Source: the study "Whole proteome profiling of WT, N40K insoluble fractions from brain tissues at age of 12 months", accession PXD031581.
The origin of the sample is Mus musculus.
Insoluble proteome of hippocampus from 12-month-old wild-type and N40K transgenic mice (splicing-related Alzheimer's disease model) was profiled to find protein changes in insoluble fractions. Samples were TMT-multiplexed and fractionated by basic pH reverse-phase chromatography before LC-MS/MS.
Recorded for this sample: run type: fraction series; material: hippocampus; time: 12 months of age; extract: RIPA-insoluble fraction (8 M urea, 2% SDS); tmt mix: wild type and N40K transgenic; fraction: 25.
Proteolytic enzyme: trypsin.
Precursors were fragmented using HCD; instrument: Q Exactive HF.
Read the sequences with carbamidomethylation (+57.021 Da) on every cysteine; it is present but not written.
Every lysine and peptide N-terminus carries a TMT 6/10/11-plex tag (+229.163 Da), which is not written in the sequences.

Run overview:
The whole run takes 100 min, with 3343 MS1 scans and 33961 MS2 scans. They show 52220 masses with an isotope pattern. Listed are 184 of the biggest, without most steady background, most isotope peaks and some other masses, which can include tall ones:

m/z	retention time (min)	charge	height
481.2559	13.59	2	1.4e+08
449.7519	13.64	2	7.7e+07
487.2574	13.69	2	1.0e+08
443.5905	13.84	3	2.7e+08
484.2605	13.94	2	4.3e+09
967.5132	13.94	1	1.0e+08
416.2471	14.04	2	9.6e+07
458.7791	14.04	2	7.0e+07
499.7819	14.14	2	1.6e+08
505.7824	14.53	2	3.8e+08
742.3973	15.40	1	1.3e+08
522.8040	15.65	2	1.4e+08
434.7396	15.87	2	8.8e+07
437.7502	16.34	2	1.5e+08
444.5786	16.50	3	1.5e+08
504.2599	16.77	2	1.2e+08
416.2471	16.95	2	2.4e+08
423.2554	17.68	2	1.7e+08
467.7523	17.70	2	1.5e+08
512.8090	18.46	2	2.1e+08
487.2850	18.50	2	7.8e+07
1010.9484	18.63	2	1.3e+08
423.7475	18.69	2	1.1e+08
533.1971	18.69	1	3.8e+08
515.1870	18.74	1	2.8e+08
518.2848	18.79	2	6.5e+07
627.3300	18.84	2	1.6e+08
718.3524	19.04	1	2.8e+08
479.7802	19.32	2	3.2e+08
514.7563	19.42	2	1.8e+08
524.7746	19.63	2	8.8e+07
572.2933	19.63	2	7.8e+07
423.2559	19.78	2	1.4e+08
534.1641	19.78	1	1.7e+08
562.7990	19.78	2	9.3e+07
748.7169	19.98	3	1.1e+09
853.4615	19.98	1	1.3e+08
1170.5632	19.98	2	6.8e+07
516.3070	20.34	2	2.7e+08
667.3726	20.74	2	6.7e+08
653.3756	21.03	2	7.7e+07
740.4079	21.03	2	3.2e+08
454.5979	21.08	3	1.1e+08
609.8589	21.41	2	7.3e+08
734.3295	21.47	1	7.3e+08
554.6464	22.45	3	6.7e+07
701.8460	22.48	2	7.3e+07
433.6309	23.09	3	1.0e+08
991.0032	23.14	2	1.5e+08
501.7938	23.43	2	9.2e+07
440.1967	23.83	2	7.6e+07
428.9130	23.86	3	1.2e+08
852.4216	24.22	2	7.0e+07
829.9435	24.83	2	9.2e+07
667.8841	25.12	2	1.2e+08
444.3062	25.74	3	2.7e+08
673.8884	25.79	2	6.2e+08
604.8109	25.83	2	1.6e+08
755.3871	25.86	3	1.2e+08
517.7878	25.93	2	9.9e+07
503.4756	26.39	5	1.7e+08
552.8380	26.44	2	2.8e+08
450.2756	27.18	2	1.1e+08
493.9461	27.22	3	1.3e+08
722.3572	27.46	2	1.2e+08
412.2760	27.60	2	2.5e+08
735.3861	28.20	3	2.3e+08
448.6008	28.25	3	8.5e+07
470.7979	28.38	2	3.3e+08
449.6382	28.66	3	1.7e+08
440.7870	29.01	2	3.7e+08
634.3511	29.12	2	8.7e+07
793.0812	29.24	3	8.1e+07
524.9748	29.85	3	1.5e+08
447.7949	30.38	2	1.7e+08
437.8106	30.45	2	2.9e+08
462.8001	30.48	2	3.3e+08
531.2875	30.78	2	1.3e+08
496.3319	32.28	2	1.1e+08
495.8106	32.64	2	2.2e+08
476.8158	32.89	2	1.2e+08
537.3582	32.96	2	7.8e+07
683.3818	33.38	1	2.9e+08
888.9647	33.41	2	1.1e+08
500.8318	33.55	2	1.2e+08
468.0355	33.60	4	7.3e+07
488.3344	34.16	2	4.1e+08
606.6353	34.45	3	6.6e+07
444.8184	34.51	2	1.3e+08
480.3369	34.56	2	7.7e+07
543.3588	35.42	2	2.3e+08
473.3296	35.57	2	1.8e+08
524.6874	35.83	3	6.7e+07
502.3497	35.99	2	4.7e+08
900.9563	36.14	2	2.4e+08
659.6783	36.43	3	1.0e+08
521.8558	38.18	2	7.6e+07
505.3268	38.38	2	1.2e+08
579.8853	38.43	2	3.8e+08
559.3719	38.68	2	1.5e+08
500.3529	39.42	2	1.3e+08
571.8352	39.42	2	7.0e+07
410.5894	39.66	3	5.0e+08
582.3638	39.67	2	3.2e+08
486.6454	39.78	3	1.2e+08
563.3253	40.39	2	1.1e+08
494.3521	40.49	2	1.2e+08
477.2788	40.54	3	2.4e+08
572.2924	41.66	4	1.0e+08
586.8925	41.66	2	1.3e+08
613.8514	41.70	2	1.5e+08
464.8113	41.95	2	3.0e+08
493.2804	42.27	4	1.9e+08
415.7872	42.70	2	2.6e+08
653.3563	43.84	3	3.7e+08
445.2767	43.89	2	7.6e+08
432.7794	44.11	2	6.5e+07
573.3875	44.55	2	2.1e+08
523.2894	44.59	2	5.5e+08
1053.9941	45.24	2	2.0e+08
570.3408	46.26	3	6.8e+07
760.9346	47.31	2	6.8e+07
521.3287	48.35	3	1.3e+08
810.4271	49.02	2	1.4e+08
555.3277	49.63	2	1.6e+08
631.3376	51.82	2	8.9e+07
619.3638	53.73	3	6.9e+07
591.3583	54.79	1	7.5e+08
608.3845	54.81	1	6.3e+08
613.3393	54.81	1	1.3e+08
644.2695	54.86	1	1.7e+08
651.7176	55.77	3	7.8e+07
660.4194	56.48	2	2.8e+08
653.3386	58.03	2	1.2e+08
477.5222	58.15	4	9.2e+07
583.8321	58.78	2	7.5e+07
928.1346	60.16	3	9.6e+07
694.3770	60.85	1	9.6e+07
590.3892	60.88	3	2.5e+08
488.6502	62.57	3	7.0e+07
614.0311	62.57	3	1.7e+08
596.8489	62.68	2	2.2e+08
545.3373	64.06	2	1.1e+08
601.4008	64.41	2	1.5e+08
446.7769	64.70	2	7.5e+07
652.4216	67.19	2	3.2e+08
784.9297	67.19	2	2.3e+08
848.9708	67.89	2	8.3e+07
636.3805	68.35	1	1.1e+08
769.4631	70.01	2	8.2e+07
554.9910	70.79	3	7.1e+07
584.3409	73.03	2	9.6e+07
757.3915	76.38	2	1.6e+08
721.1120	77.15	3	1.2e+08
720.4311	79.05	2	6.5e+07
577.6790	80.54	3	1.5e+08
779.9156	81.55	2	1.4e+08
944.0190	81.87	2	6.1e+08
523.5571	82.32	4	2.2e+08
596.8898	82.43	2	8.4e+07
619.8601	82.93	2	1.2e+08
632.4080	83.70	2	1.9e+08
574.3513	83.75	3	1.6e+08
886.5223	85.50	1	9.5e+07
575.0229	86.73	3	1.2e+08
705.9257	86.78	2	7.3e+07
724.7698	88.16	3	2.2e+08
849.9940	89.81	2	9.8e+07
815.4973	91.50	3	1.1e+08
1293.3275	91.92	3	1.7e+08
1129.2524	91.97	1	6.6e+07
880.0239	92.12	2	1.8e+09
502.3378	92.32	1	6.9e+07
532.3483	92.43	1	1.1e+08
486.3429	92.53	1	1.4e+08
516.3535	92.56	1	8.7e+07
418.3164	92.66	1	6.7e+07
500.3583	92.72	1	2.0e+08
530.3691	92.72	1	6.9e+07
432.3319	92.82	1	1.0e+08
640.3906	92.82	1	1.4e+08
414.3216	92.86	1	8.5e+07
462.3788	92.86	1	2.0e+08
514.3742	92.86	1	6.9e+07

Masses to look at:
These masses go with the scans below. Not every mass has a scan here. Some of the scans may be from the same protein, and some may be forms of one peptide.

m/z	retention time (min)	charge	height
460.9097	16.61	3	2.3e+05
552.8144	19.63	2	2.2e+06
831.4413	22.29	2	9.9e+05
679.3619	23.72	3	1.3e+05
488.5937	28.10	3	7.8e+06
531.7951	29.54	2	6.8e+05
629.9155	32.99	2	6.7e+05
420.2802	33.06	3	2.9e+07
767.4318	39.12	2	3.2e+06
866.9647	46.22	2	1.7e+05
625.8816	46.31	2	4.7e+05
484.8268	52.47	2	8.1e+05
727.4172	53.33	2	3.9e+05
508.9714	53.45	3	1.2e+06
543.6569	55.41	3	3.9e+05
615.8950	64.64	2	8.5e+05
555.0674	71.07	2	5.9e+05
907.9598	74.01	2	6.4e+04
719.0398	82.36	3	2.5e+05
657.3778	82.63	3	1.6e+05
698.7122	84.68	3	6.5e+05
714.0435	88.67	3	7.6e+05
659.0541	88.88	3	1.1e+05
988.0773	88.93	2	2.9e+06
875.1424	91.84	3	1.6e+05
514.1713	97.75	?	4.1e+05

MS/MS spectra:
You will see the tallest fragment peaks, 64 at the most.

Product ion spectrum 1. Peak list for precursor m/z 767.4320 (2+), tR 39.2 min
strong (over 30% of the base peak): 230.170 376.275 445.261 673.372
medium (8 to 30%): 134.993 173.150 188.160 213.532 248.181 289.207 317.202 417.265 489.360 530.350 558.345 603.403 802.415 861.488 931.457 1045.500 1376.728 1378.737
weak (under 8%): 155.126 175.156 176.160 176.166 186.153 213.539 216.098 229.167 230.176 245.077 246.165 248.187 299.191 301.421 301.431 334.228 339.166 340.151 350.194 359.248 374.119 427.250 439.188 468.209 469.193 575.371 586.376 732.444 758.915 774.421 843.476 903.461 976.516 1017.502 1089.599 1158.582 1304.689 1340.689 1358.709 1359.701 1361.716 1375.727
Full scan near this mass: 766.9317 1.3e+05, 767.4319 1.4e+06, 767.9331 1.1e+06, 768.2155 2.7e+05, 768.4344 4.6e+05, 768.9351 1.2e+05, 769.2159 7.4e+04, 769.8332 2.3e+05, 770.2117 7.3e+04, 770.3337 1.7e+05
Plausible peptides:
* SQLDEENLK - firm, 99%
Protein: Serine/threonine-protein kinase SIK3 (Sik3, Q6P4S6)
Matched peaks: 230.170 tag ion, 245.077 int(DE), 289.207 a1+, 317.202 b1+, 359.248 y1-NH3+, 374.119 int(DEE), 376.275 y1+, 417.265 a2+, 427.250 b2-H2O+, 445.261 b2+, 489.360 y2+, 530.350 a3+, 558.345 b3+, 586.376 y3-NH3+, 603.403 y3+, 673.372 b4+, 732.444 y4+, 758.915 precursor-NH3++, 774.421 a5+, 802.415 b5+, 843.476 y5-H2O+, 861.488 y5+, 903.461 a6+, 931.457 b6+, 976.516 y6+, 1017.502 a7+, 1045.500 b7+, 1089.599 y7+, 1158.582 b8+

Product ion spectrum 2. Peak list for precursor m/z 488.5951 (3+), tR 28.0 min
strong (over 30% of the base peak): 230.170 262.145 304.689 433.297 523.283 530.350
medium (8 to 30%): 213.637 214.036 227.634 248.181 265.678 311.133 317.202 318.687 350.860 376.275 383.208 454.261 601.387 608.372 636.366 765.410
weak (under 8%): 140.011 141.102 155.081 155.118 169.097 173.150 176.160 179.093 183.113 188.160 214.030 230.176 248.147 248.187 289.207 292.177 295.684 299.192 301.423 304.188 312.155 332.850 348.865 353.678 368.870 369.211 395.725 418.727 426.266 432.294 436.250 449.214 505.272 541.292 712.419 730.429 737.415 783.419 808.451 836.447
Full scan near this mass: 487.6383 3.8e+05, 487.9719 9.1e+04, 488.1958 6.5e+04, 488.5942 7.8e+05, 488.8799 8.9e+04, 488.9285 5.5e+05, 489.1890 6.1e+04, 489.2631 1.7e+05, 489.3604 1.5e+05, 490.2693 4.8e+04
Plausible peptides: unknown

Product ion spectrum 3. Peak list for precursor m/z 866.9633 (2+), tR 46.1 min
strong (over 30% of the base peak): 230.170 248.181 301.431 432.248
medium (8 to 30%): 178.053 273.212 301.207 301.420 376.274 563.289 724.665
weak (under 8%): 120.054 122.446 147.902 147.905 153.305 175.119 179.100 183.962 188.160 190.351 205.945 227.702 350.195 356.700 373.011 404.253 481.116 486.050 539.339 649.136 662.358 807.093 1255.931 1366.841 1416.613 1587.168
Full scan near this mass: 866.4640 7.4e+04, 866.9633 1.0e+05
Plausible peptides:
* AMMVQTSSQYK with an M+1 precursor - firm, 98%
Protein: Tyrosine-protein phosphatase non-receptor type 3 (Ptpn3, A2ALK8)
Matched peaks: 230.170 tag ion, 273.212 a1+, 301.207 b1+, 376.274 y1+, 404.253 a2+, 432.248 b2+, 539.339 y2+, 563.289 b3+, 662.358 b4+

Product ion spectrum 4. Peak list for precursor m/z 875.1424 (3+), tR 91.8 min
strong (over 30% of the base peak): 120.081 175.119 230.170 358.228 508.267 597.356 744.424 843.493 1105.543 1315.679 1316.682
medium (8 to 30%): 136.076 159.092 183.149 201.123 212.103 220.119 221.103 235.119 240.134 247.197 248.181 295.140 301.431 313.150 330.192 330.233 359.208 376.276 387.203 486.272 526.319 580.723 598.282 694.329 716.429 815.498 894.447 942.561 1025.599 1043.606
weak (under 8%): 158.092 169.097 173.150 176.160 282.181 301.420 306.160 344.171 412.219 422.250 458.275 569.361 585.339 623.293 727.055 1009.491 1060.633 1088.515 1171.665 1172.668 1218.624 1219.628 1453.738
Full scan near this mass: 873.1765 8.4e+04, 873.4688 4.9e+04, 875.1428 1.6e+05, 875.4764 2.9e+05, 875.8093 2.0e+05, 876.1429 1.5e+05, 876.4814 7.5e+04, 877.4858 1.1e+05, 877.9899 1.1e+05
Plausible peptides:
* QPAAFVVTQHPLPNTVADFWR - firm, 99%
Protein: Receptor-type tyrosine-protein phosphatase T (Ptprt, Q99M80)
Matched peaks: 120.081 imm(F), 158.092 y1-NH3+, 159.092 imm(W), 169.097 int(PA), 175.119 y1+, 201.123 int(VT), 212.103 int(PN), 230.170 tag ion, 235.119 int(HP), 240.134 int(PAA), 295.140 int(PNT-H2O), 313.150 int(PNT), 330.233 a1+, 344.171 y2-NH3+, 358.228 b1+, 387.203 int(PAAF), 412.219 int(PNTV), 486.272 int(PAAFV), 508.267 y3+, 526.319 b3+, 569.361 a4+, 585.339 int(PAAFVV), 597.356 b4+, 598.282 int(PNTVAD), 623.293 y4+, 694.329 y5+, 716.429 a5+, 744.424 b5+, 815.498 a6+, 843.493 b6+, 894.447 y7+, 942.561 b7+, 1025.599 b8-H2O+, 1043.606 b8+, 1088.515 y9-NH3+, 1105.543 y9+, 1171.665 b9+, 1172.668 b9+ isotope, 1218.624 y10+, 1219.628 y10+ isotope, 1315.679 y11+, 1316.682 y11+ isotope

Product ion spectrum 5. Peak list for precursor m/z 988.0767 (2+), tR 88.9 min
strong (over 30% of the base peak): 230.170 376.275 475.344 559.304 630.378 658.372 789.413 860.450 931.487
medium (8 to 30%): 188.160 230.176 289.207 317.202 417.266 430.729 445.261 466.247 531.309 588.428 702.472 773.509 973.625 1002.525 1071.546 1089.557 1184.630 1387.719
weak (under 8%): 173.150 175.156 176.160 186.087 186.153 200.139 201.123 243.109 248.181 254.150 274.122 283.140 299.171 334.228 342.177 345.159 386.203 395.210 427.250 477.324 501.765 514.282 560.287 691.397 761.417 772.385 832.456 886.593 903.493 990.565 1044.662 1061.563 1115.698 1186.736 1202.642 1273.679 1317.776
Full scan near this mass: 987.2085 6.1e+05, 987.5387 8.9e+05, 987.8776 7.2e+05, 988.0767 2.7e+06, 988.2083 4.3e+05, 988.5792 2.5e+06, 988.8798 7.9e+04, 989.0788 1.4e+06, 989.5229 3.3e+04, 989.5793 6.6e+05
Plausible peptides:
* SQNVMAAASIANIVK - firm, 99%
Protein: T-complex protein 1 subunit alpha (Tcp1, P11983)
Matched peaks: 186.087 int(AN), 201.123 int(SI), 230.170 tag ion, 243.109 int(QN), 274.122 int(MAA), 289.207 a1+, 299.171 int(IAN), 317.202 b1+, 342.177 int(QNV), 345.159 int(NVM), 376.275 y1+, 386.203 int(SIAN), 417.266 a2+, 427.250 b2-H2O+, 445.261 b2+, 475.344 y2+, 531.309 a3+, 559.304 b3+, 588.428 y3+, 630.378 a4+, 658.372 b4+, 702.472 y4+, 761.417 a5+, 772.385 b5-NH3+, 773.509 y5+, 789.413 b5+, 832.456 a6+, 860.450 b6+, 886.593 y6+, 903.493 a7+, 931.487 b7+, 973.625 y7+, 1002.525 b8+, 1044.662 y8+, 1061.563 a9+, 1071.546 b9-H2O+, 1089.557 b9+, 1115.698 y9+, 1184.630 b10-H2O+, 1186.736 y10+, 1202.642 b10+, 1273.679 b11+, 1317.776 y11+, 1387.719 b12+

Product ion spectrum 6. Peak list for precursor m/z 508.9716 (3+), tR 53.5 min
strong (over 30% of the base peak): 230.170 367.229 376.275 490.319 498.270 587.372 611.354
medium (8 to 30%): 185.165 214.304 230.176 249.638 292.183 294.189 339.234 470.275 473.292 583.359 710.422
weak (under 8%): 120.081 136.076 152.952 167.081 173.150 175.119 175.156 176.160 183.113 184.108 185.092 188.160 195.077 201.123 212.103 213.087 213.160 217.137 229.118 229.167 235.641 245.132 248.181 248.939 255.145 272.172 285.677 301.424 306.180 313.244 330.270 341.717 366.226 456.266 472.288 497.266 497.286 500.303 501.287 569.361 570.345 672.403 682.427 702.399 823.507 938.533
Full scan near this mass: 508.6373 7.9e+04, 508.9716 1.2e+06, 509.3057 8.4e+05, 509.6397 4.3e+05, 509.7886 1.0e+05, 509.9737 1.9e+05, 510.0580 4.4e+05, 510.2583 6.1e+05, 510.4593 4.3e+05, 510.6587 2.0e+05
Plausible peptides:
* HMLVLDPNK - firm, 99%
Protein: Serine/threonine-protein kinase SIK3 (Sik3, Q6P4S6)
Matched peaks: 184.108 int(PN-CO), 185.092 int(DP-CO), 185.165 int(LV-CO), 201.123 int(LD-CO), 212.103 int(PN), 213.087 int(DP), 213.160 int(LV), 217.137 int(ML-CO), 229.118 int(LD), 230.170 tag ion, 245.132 int(ML), 249.638 b2++, 285.677 y3-NH3++, 294.189 y3++, 306.180 b3++, 339.234 a1+, 367.229 b1+, 376.275 y1+, 470.275 a2+, 473.292 y2-NH3+, 490.319 y2+, 498.270 b2+, 569.361 y3-H2O+, 570.345 y3-NH3+, 583.359 a3+, 587.372 y3+, 611.354 b3+, 682.427 a4+, 702.399 y4+, 710.422 b4+, 823.507 b5+, 938.533 b6+

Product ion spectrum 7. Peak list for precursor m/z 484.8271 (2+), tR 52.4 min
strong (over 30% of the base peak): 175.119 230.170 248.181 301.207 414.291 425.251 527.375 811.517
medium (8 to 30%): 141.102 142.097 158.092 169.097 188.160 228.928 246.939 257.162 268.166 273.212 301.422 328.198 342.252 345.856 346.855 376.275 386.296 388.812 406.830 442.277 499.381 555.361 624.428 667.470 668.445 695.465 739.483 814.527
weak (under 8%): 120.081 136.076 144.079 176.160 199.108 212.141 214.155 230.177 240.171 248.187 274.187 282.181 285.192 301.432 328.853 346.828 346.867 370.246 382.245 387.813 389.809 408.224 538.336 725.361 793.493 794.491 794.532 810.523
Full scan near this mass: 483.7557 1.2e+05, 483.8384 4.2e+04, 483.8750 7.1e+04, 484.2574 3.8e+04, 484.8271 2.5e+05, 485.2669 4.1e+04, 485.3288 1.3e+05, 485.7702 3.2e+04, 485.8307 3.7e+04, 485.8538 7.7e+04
Plausible peptides:
* ALLPAVR - firm, 99%
Protein: Protein Wnt-6 (Wnt6, P22727) (or a close relative)
Matched peaks: 141.102 int(PA-CO), 158.092 y1-NH3+, 169.097 int(PA), 175.119 y1+, 230.170 tag ion, 257.162 y2-NH3+, 268.166 int(PAV), 273.212 a1+, 274.187 y2+, 282.181 int(LPA), 301.207 b1+, 328.198 y3-NH3+, 386.296 a2+, 414.291 b2+, 425.251 y4-NH3+, 442.277 y4+, 499.381 a3+, 527.375 b3+, 538.336 y5-NH3+, 555.361 y5+, 624.428 b4+, 667.470 a5+, 668.445 y6+, 695.465 b5+, 794.532 b6+

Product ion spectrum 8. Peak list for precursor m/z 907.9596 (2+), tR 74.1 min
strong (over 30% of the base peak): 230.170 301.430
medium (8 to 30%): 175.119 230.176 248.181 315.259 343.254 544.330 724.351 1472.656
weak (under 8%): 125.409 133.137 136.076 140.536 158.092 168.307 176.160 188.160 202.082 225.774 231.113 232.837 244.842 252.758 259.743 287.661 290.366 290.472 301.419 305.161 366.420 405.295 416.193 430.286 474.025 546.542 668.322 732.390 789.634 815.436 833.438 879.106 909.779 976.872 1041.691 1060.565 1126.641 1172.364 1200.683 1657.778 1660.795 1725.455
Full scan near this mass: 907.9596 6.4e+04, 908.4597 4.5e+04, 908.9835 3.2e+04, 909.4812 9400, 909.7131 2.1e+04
Plausible peptides:
* LSNMGTLNSSMQFR - firm, 99%
Protein: Prickle-like protein 2 (Prickle2, Q80Y24)
Matched peaks: 158.092 y1-NH3+, 175.119 y1+, 230.170 tag ion, 305.161 y2-NH3+, 315.259 a1+, 343.254 b1+, 430.286 b2+, 544.330 b3+, 668.322 y5+, 732.390 b5+, 815.436 b6-H2O+, 833.438 b6+, 1060.565 b8+, 1472.656 y13+

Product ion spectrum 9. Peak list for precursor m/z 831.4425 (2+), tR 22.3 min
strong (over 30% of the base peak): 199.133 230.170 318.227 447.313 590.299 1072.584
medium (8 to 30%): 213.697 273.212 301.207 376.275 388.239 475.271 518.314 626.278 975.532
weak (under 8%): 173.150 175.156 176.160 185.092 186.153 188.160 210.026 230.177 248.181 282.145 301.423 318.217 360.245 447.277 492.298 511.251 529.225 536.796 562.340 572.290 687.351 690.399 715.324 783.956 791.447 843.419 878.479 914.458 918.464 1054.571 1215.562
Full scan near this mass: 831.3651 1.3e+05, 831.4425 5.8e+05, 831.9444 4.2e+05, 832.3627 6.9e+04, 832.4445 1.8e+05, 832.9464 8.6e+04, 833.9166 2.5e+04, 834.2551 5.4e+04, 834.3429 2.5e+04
Plausible peptides:
* ASSDPPSTQDAK - firm, 99%
Protein: Calcium/calmodulin-dependent protein kinase type IV (Camk4, P08414)
Matched peaks: 185.092 int(PS), 230.170 tag ion, 273.212 a1+, 282.145 int(PPS), 301.207 b1+, 360.245 a2+, 376.275 y1+, 388.239 b2+, 447.277 a3+, 447.313 y2+, 475.271 b3+, 511.251 int(PPSTQ), 529.225 int(PSTQD), 536.796 y8++, 562.340 y3+, 572.290 b4-H2O+, 590.299 b4+, 626.278 int(PPSTQD), 687.351 b5+, 690.399 y4+, 791.447 y5+, 878.479 y6+, 975.532 y7+, 1054.571 y8-H2O+, 1072.584 y8+, 1215.562 b10+

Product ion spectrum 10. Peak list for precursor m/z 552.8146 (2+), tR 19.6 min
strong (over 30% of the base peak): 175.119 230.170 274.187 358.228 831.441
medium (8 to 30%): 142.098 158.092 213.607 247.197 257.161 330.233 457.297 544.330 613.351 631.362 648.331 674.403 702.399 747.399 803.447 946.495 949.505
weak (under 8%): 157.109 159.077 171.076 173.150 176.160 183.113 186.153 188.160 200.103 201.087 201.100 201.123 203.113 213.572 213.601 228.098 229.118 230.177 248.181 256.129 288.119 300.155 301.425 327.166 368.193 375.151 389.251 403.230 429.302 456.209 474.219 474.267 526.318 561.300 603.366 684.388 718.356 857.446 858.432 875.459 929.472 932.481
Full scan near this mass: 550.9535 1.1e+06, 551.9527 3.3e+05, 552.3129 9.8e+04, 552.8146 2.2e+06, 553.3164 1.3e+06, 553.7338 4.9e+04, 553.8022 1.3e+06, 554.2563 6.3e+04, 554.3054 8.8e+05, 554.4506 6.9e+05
Plausible peptides:
* QVSSAEVR - firm, 99%
Protein: Phosphodiesterase (Pde8b, E9Q8J6)
Matched peaks: 157.109 y1-H2O+, 158.092 y1-NH3+, 159.077 int(SA), 175.119 y1+, 201.087 int(AE), 201.123 int(EV-CO), 229.118 int(EV), 230.170 tag ion, 257.161 y2-NH3+, 274.187 y2+, 288.119 int(SAE), 300.155 int(AEV), 330.233 a1+, 358.228 b1+, 375.151 int(SSAE), 403.230 y3+, 429.302 a2+, 457.297 b2+, 474.267 y4+, 526.318 b3-H2O+, 544.330 b3+, 561.300 y5+, 603.366 a4+, 613.351 b4-H2O+, 631.362 b4+, 648.331 y6+, 674.403 a5+, 684.388 b5-H2O+, 702.399 b5+, 747.399 y7+, 803.447 a6+, 831.441 b6+

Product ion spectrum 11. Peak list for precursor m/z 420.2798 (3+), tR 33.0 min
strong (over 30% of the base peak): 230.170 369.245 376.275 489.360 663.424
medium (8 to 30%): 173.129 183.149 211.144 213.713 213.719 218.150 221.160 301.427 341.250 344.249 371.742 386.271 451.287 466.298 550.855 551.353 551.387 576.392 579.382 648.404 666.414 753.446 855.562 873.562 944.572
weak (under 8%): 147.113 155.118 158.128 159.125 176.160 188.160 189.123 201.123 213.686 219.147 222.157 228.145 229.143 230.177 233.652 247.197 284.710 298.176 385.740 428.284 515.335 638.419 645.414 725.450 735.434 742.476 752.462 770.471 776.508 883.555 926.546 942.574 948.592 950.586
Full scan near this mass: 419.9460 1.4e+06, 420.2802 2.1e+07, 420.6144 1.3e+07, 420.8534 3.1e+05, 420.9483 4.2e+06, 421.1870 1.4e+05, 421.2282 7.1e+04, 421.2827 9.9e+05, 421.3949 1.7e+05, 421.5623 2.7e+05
Plausible peptides:
* RPLSSLK - firm, 99%
Protein: Prickle-like protein 2 (Prickle2, Q80Y24)
Matched peaks: 230.170 tag ion, 233.652 b2-NH3++, 298.176 int(PLS), 376.275 y1+, 385.740 b5++, 386.271 b1+, 466.298 b2-NH3+, 489.360 y2+, 576.392 y3+, 579.382 b3-NH3+, 645.414 y4-H2O+, 663.424 y4+, 666.414 b4-NH3+, 742.476 a5+, 752.462 b5-H2O+, 753.446 b5-NH3+, 770.471 b5+, 776.508 y5+, 855.562 a6+, 873.562 y6+, 883.555 b6+

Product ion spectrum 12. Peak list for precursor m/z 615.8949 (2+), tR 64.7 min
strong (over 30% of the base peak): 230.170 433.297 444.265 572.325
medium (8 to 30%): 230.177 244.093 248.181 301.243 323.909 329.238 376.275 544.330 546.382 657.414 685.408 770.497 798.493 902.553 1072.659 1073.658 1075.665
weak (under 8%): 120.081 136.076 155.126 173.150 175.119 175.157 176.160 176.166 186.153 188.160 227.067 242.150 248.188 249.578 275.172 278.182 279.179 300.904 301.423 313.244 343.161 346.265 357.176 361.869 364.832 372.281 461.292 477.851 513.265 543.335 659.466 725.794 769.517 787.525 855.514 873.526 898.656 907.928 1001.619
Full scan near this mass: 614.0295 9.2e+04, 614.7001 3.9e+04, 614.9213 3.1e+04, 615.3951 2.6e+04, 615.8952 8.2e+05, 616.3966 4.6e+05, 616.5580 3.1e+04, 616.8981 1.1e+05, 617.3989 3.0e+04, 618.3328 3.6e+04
Plausible peptides:
* VDQILGK - firm, 99%
Protein: Potassium voltage-gated channel subfamily KQT member 5 (Kcnq5, Q9JK45)
Matched peaks: 230.170 tag ion, 242.150 int(QI), 244.093 int(DQ), 301.243 a1+, 329.238 b1+, 357.176 int(DQI), 376.275 y1+, 433.297 y2+, 444.265 b2+, 544.330 a3+, 546.382 y3+, 572.325 b3+, 657.414 a4+, 659.466 y4+, 685.408 b4+, 770.497 y5-NH3+, 787.525 y5+, 798.493 b5+, 855.514 b6+, 902.553 y6+

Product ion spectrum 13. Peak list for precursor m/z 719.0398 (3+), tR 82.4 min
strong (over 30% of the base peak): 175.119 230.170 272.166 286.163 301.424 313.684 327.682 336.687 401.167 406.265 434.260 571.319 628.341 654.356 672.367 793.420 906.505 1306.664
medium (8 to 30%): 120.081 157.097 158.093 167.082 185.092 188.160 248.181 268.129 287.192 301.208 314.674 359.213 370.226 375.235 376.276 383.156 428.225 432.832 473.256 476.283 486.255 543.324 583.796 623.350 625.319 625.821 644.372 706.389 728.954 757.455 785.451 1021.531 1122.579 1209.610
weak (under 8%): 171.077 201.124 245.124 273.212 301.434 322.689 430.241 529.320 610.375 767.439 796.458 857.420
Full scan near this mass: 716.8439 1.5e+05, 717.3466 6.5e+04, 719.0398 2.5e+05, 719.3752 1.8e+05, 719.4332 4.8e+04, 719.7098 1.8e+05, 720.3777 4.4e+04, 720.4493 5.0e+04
Plausible peptides:
* GFHTIPSTDISM[Oxidation]FTLSR - firm, 99%
Protein: Voltage-dependent calcium channel gamma-3 subunit (Cacng3, Q9JJV5)
Matched peaks: 120.081 imm(F), 157.097 int(PS-CO), 158.093 y1-NH3+, 167.082 int(PS-H2O), 175.119 y1+, 185.092 int(PS), 201.124 int(IS), 230.170 tag ion, 245.124 y2-NH3+, 286.163 b3++, 287.192 b1+, 327.682 b4-H2O++, 336.687 b4++, 375.235 y3+, 401.167 int(PSTD), 406.265 a2+, 434.260 b2+, 476.283 y4+, 543.324 a3+, 571.319 b3+, 623.350 y5+, 644.372 a4+, 654.356 b4-H2O+, 672.367 b4+, 706.389 y6-CH4SO+, 757.455 a5+, 767.439 b5-H2O+, 785.451 b5+, 793.420 y7-CH4SO+, 857.420 y7+, 906.505 y8-CH4SO+, 1021.531 y9-CH4SO+, 1122.579 y10-CH4SO+, 1209.610 y11-CH4SO+, 1306.664 y12-CH4SO+

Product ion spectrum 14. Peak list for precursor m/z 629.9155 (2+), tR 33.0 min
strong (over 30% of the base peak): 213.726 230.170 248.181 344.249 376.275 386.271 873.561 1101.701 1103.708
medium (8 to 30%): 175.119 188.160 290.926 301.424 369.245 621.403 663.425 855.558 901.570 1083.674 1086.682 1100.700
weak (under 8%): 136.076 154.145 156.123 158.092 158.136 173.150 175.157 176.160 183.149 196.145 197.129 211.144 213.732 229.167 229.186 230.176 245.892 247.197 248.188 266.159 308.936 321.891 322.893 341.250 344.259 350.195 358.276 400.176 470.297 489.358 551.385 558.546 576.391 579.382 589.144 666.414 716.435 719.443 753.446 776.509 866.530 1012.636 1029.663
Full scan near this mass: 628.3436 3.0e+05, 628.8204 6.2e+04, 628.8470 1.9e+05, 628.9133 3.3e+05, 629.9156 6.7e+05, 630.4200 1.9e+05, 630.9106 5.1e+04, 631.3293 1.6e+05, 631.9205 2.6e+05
The same neutral mass as scan 11, in a different charge state and at about the same time. Recurring here: scan 11's b1+, y1+, y2+, y3+, y4+, y5+ and y6+.
Plausible peptides:
* RPLSSLK - firm, 99%
Protein: Prickle-like protein 2 (Prickle2, Q80Y24)
Matched peaks: 230.170 tag ion, 358.276 a1+, 376.275 y1+, 386.271 b1+, 489.358 y2+, 576.391 y3+, 579.382 b3-NH3+, 621.403 precursor-NH3++, 663.425 y4+, 666.414 b4-NH3+, 753.446 b5-NH3+, 776.509 y5+, 855.558 y6-H2O+, 866.530 b6-NH3+, 873.561 y6+

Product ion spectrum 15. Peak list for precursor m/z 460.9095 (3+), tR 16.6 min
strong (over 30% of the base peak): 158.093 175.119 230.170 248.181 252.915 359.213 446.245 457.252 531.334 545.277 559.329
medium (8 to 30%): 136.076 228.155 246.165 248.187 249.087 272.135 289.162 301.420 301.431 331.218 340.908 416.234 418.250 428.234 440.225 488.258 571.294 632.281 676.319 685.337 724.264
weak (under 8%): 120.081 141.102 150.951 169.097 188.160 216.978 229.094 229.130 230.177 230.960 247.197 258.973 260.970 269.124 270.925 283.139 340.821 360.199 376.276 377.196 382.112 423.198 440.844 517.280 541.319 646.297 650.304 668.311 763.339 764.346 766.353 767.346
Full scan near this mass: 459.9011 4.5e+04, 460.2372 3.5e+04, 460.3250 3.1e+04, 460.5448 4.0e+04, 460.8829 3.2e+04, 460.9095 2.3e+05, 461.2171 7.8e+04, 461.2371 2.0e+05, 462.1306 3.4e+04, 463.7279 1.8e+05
Plausible peptides:
* ESLHNNPANR - firm, 99%
Protein: Voltage-dependent calcium channel gamma-3 subunit (Cacng3, Q9JJV5)
Matched peaks: 141.102 int(PA-CO), 158.093 y1-NH3+, 169.097 int(PA), 175.119 y1+, 229.094 int(NN), 229.130 y4++, 230.170 tag ion, 272.135 y2-NH3+, 283.139 int(NPA), 289.162 y2+, 331.218 a1+, 359.213 b1+, 360.199 y3+, 418.250 a2+, 428.234 b2-H2O+, 440.225 y4-NH3+, 446.245 b2+, 457.252 y4+, 531.334 a3+, 541.319 b3-H2O+, 559.329 b3+, 571.294 y5+, 668.311 y6-NH3+, 685.337 y6+

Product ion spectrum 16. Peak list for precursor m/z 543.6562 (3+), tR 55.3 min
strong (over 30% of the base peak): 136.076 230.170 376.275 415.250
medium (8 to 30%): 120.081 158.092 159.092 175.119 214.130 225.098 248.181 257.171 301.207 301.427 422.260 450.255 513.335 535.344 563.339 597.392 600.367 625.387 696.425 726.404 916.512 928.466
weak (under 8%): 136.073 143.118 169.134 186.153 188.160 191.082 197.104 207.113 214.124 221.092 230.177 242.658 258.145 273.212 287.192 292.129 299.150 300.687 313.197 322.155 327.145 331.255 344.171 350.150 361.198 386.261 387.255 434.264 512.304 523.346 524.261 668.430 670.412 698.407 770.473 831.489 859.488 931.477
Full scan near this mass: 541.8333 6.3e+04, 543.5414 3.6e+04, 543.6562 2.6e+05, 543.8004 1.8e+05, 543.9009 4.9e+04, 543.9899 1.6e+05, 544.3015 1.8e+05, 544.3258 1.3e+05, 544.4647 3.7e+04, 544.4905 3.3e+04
Plausible peptides:
* ANPLAYGISHK - firm, 99%
Protein: Activating signal cointegrator 1 complex subunit 3 (Ascc3, E9PZJ8)
Matched peaks: 136.076 imm(Y), 197.104 int(SH-CO), 221.092 int(YG), 225.098 int(SH), 230.170 tag ion, 257.171 y2++, 258.145 int(GIS), 273.212 a1+, 292.129 int(AYG), 300.687 y3++, 301.207 b1+, 376.275 y1+, 387.255 a2+, 415.250 b2+, 512.304 b3+, 513.335 y2+, 597.392 a4+, 600.367 y3+, 625.387 b4+, 668.430 a5+, 696.425 b5+, 770.473 y5+, 831.489 a6+, 859.488 b6+, 916.512 b7+

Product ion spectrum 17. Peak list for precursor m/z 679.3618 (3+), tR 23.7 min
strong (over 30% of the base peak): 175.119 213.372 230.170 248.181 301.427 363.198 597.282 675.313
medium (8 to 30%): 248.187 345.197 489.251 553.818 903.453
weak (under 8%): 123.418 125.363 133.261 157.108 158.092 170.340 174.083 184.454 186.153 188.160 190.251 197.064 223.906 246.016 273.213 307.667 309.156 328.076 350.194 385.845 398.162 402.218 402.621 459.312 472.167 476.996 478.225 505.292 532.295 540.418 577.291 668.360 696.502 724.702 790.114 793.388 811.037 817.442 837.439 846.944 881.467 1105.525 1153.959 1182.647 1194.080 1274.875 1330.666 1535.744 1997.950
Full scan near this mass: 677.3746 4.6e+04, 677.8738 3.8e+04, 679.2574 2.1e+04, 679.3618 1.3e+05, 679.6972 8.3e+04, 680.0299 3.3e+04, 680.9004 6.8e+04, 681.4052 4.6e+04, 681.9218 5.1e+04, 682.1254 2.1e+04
Plausible peptides:
* DGSADTKPTQVDTSR - firm, 99%
Protein: Leucine-rich repeat neuronal protein 1 (Lrrn1, Q61809)
Matched peaks: 157.108 y1-H2O+, 158.092 y1-NH3+, 175.119 y1+, 230.170 tag ion, 345.197 b1+, 363.198 y3+, 402.218 b2+, 478.225 y4+, 489.251 b3+, 577.291 y5+, 675.313 b5+, 837.439 b12++, 903.453 y8+

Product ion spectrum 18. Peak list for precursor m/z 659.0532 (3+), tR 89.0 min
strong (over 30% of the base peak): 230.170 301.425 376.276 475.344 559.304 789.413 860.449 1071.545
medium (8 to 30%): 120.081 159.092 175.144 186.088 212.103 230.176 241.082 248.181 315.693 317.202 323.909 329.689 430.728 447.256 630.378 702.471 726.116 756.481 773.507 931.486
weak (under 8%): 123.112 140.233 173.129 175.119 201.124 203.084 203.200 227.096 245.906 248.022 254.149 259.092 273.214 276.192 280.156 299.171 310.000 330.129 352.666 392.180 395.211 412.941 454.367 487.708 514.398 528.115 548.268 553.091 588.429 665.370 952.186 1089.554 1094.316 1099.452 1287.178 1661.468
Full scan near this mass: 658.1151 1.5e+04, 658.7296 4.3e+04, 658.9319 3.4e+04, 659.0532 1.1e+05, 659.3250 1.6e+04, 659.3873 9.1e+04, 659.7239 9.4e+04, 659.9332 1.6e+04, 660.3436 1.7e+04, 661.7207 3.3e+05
Same neutral mass as scan 5, in a different charge state and at about the same time. The peaks in common include scan 5's b6+, b7+, b9+, y1+, y2+, y3+, y4+ and y5+.
Plausible peptides:
* SQNVMAAASIANIVK - firm, 99%
Protein: T-complex protein 1 subunit alpha (Tcp1, P11983)
Matched peaks: 173.129 int(SI-CO), 186.088 int(AN), 201.124 int(SI), 203.084 int(MA), 230.170 tag ion, 299.171 int(IAN), 317.202 b1+, 376.276 y1+, 475.344 y2+, 559.304 b3+, 588.429 y3+, 702.471 y4+, 756.481 y5-NH3+, 773.507 y5+, 789.413 b5+, 860.449 b6+, 931.486 b7+, 1071.545 b9-H2O+, 1089.554 b9+

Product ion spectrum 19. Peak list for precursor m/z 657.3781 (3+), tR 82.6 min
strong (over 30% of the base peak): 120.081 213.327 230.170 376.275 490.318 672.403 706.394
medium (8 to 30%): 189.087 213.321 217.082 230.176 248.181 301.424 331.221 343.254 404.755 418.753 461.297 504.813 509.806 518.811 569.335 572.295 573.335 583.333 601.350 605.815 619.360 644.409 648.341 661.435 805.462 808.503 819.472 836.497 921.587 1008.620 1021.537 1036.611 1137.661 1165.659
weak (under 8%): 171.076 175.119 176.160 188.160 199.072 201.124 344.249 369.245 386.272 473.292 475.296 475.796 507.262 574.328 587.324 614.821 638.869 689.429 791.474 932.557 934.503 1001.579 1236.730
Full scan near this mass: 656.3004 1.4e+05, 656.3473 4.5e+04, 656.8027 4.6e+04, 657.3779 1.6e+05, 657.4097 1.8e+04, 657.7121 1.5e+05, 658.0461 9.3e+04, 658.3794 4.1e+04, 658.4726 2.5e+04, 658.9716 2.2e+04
Plausible peptides:
* RFGVFLSEVSENK - firm, 99%
Protein: Volume-regulated anion channel subunit LRRC8D (Lrrc8d, Q8BGR2)
Matched peaks: 120.081 imm(F), 189.087 int(SE-CO), 199.072 int(SE-H2O), 201.124 int(LS), 217.082 int(SE), 230.170 tag ion, 376.275 y1+, 386.272 b1+, 418.753 b5++, 473.292 y2-NH3+, 475.296 b6++, 475.796 b6++ isotope, 490.318 y2+, 509.806 b7-H2O++, 518.811 b7++, 573.335 b3-NH3+, 574.328 b8-H2O++, 583.333 b8++, 601.350 y3-H2O+, 619.360 y3+, 661.435 a4+, 672.403 b4-NH3+, 689.429 b4+, 706.394 y4+, 805.462 y5+, 808.503 a5+, 819.472 b5-NH3+, 836.497 b5+, 932.557 b6-NH3+, 934.503 y6+, 1008.620 a7+, 1021.537 y7+, 1036.611 b7+, 1137.661 a8+, 1165.659 b8+

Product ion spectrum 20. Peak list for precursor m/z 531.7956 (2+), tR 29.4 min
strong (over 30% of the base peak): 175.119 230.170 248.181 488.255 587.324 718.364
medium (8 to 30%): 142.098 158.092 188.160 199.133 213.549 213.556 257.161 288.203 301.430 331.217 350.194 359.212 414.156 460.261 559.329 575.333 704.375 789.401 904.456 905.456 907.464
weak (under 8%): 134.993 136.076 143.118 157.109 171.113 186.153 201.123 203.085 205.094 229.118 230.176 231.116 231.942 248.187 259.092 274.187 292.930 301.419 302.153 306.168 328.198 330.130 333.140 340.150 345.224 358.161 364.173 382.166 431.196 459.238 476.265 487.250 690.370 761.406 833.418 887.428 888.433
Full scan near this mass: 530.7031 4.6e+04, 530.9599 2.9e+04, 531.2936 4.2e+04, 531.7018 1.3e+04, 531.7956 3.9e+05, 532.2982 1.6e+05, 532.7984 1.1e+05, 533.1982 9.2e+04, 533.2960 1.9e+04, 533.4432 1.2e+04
Plausible peptides:
* EEVMAVR - firm, 99%
Protein: Ecotropic viral integration site 5 protein (Evi5, P97366)
Matched peaks: 143.118 int(AV-CO), 157.109 y1-H2O+, 158.092 y1-NH3+, 171.113 int(AV), 175.119 y1+, 201.123 int(EV-CO), 203.085 int(MA), 229.118 int(EV), 230.170 tag ion, 231.116 int(VM), 257.161 y2-NH3+, 274.187 y2+, 302.153 int(VMA), 328.198 y3-NH3+, 331.217 a1+, 345.224 y3+, 359.212 b1+, 431.196 int(EVMA), 459.238 y4-NH3+, 460.261 a2+, 476.265 y4+, 488.255 b2+, 559.329 a3+, 575.333 y5+, 587.324 b3+, 690.370 a4+, 704.375 y6+, 718.364 b4+, 761.406 a5+, 789.401 b5+

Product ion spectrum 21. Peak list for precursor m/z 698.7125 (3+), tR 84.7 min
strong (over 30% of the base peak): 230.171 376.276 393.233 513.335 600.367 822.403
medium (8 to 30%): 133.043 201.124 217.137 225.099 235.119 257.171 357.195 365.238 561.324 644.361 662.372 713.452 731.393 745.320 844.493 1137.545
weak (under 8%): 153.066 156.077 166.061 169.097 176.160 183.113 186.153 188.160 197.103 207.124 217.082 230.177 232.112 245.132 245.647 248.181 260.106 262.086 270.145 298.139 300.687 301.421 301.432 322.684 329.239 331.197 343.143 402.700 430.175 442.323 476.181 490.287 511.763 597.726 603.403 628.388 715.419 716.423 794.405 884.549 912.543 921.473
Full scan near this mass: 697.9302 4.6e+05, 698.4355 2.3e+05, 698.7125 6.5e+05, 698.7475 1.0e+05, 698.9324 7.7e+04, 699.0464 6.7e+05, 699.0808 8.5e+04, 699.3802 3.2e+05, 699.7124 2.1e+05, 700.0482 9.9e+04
Plausible peptides:
* YPATCVTDIMLSHK - firm, 99%
Protein: Serine/threonine-protein kinase SIK3 (Sik3, Q6P4S6)
Matched peaks: 133.043 imm(C(cam)), 169.097 int(PA), 183.113 int(VT-H2O), 197.103 int(SH-CO), 201.124 int(VT), 217.082 int(TD), 217.137 int(IM-CO), 225.099 int(SH), 230.171 tag ion, 232.112 int(CV-CO), 245.132 int(IM), 257.171 y2++, 260.106 int(CV), 262.086 int(TC), 270.145 int(PAT), 300.687 y3++, 365.238 a1+, 376.276 y1+, 393.233 b1+, 430.175 int(PATC), 476.181 int(CVTD), 490.287 b2+, 513.335 y2+, 561.324 b3+, 600.367 y3+, 644.361 b4-H2O+, 662.372 b4+, 713.452 y4+, 794.405 y12-NH3++, 822.403 b5+, 844.493 y5+, 921.473 b6+, 1137.545 b8+

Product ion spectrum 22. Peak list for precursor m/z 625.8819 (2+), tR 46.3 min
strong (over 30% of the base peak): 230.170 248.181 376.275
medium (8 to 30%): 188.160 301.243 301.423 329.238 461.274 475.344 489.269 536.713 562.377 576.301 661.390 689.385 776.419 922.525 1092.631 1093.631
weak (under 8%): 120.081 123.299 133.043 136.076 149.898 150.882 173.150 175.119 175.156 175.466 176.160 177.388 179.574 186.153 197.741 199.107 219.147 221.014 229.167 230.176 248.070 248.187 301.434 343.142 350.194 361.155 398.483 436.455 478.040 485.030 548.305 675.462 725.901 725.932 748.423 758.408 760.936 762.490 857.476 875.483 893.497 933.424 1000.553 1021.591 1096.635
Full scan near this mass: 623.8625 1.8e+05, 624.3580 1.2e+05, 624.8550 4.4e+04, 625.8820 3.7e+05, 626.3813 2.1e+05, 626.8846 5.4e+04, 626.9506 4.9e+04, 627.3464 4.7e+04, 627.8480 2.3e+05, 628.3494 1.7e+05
Plausible peptides:
* VCSLSVK - firm, 99%
Protein: Ecotropic viral integration site 5 protein (Evi5, P97366)
Matched peaks: 133.043 imm(C(cam)), 230.170 tag ion, 301.243 a1+, 329.238 b1+, 343.142 int(CSL-H2O), 361.155 int(CSL), 376.275 y1+, 461.274 a2+, 475.344 y2+, 489.269 b2+, 548.305 a3+, 562.377 y3+, 576.301 b3+, 661.390 a4+, 675.462 y4+, 689.385 b4+, 748.423 a5+, 758.408 b5-H2O+, 762.490 y5+, 776.419 b5+, 857.476 b6-H2O+, 875.483 b6+, 922.525 y6+

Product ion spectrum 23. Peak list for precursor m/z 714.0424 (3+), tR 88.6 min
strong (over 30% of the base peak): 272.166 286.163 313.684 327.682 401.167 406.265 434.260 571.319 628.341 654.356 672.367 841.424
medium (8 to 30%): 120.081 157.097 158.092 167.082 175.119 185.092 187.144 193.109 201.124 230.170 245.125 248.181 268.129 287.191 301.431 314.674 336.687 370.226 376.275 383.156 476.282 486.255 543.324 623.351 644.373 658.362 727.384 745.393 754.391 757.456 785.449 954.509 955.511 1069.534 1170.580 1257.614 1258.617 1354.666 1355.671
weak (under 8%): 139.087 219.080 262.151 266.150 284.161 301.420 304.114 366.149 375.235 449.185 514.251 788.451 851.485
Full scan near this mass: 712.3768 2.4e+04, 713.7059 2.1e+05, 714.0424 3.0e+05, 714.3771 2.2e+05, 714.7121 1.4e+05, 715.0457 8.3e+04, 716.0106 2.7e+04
Plausible peptides:
* GFHTIPSTDISMFTLSR with an M+1 precursor - firm, 99%
Protein: Voltage-dependent calcium channel gamma-3 subunit (Cacng3, Q9JJV5)
Matched peaks: 120.081 imm(F), 157.097 int(PS-CO), 158.092 y1-NH3+, 167.082 int(PS-H2O), 175.119 y1+, 185.092 int(PS), 201.124 int(IS), 219.080 int(SM), 230.170 tag ion, 245.125 y2-NH3+, 262.151 y2+, 286.163 b3++, 287.191 b1+, 304.114 int(STD), 327.682 b4-H2O++, 336.687 b4++, 366.149 int(SMF), 375.235 y3+, 401.167 int(PSTD), 406.265 a2+, 434.260 b2+, 476.282 y4+, 514.251 int(PSTDI), 543.324 a3+, 571.319 b3+, 623.351 y5+, 644.373 a4+, 654.356 b4-H2O+, 672.367 b4+, 754.391 y6+, 757.456 a5+, 785.449 b5+, 841.424 y7+, 954.509 y8+, 955.511 y8+ isotope, 1069.534 y9+, 1170.580 y10+, 1257.614 y11+, 1258.617 y11+ isotope, 1354.666 y12+, 1355.671 y12+ isotope

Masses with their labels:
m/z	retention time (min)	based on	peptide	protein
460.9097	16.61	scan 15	ESLHNNPANR	Cacng3
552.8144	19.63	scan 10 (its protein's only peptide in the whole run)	QVSSAEVR	Pde8b (rests on one peptide)
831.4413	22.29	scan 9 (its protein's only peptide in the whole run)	ASSDPPSTQDAK	Camk4 (rests on one peptide)
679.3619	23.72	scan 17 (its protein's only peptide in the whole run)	DGSADTKPTQVDTSR	Lrrn1 (rests on one peptide)
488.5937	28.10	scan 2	unknown	-
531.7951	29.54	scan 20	EEVMAVR	Evi5
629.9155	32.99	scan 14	RPLSSLK	Prickle2
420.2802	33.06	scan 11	RPLSSLK	Prickle2
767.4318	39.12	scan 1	SQLDEENLK	Sik3
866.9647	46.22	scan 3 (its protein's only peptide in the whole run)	AMMVQTSSQYK with an M+1 precursor	Ptpn3 (rests on one peptide)
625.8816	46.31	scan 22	VCSLSVK	Evi5
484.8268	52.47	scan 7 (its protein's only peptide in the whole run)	ALLPAVR	Wnt6 (or a close relative) (rests on one peptide)
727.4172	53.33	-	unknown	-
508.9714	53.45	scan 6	HMLVLDPNK	Sik3
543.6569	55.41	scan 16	ANPLAYGISHK	Ascc3
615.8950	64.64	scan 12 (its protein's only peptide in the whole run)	VDQILGK	Kcnq5 (rests on one peptide)
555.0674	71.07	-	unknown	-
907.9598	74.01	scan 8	LSNMGTLNSSMQFR	Prickle2
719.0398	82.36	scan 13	GFHTIPSTDISM[Oxidation]FTLSR	Cacng3
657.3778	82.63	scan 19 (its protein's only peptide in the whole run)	RFGVFLSEVSENK	Lrrc8d (rests on one peptide)
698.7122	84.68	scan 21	YPATCVTDIMLSHK	Sik3
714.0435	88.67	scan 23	GFHTIPSTDISMFTLSR with an M+1 precursor	Cacng3
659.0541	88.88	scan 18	SQNVMAAASIANIVK	Tcp1
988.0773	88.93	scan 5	SQNVMAAASIANIVK	Tcp1
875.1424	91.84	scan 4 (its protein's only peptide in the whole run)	QPAAFVVTQHPLPNTVADFWR	Ptprt (rests on one peptide)
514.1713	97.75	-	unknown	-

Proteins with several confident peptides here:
- Scans 1, 6 and 21: 3 peptides of Serine/threonine-protein kinase SIK3 (Sik3, Q6P4S6). These scans cover residues 100-108, 296-304 and 1343-1356 of its 1369 residues.
- Scans 8, 11 and 14: 2 peptides of Prickle-like protein 2 (Prickle2, Q80Y24). These scans cover residues 523-529 and 588-601 of its 845 residues.
- Scans 13, 15 and 23: 2 peptides of Voltage-dependent calcium channel gamma-3 subunit (Cacng3, Q9JJV5). These scans cover residues 253-269 and 301-310 of its 315 residues.
- Scans 20 and 22: 2 peptides of Ecotropic viral integration site 5 protein (Evi5, P97366). These scans cover residues 615-621 and 645-651 of its 809 residues.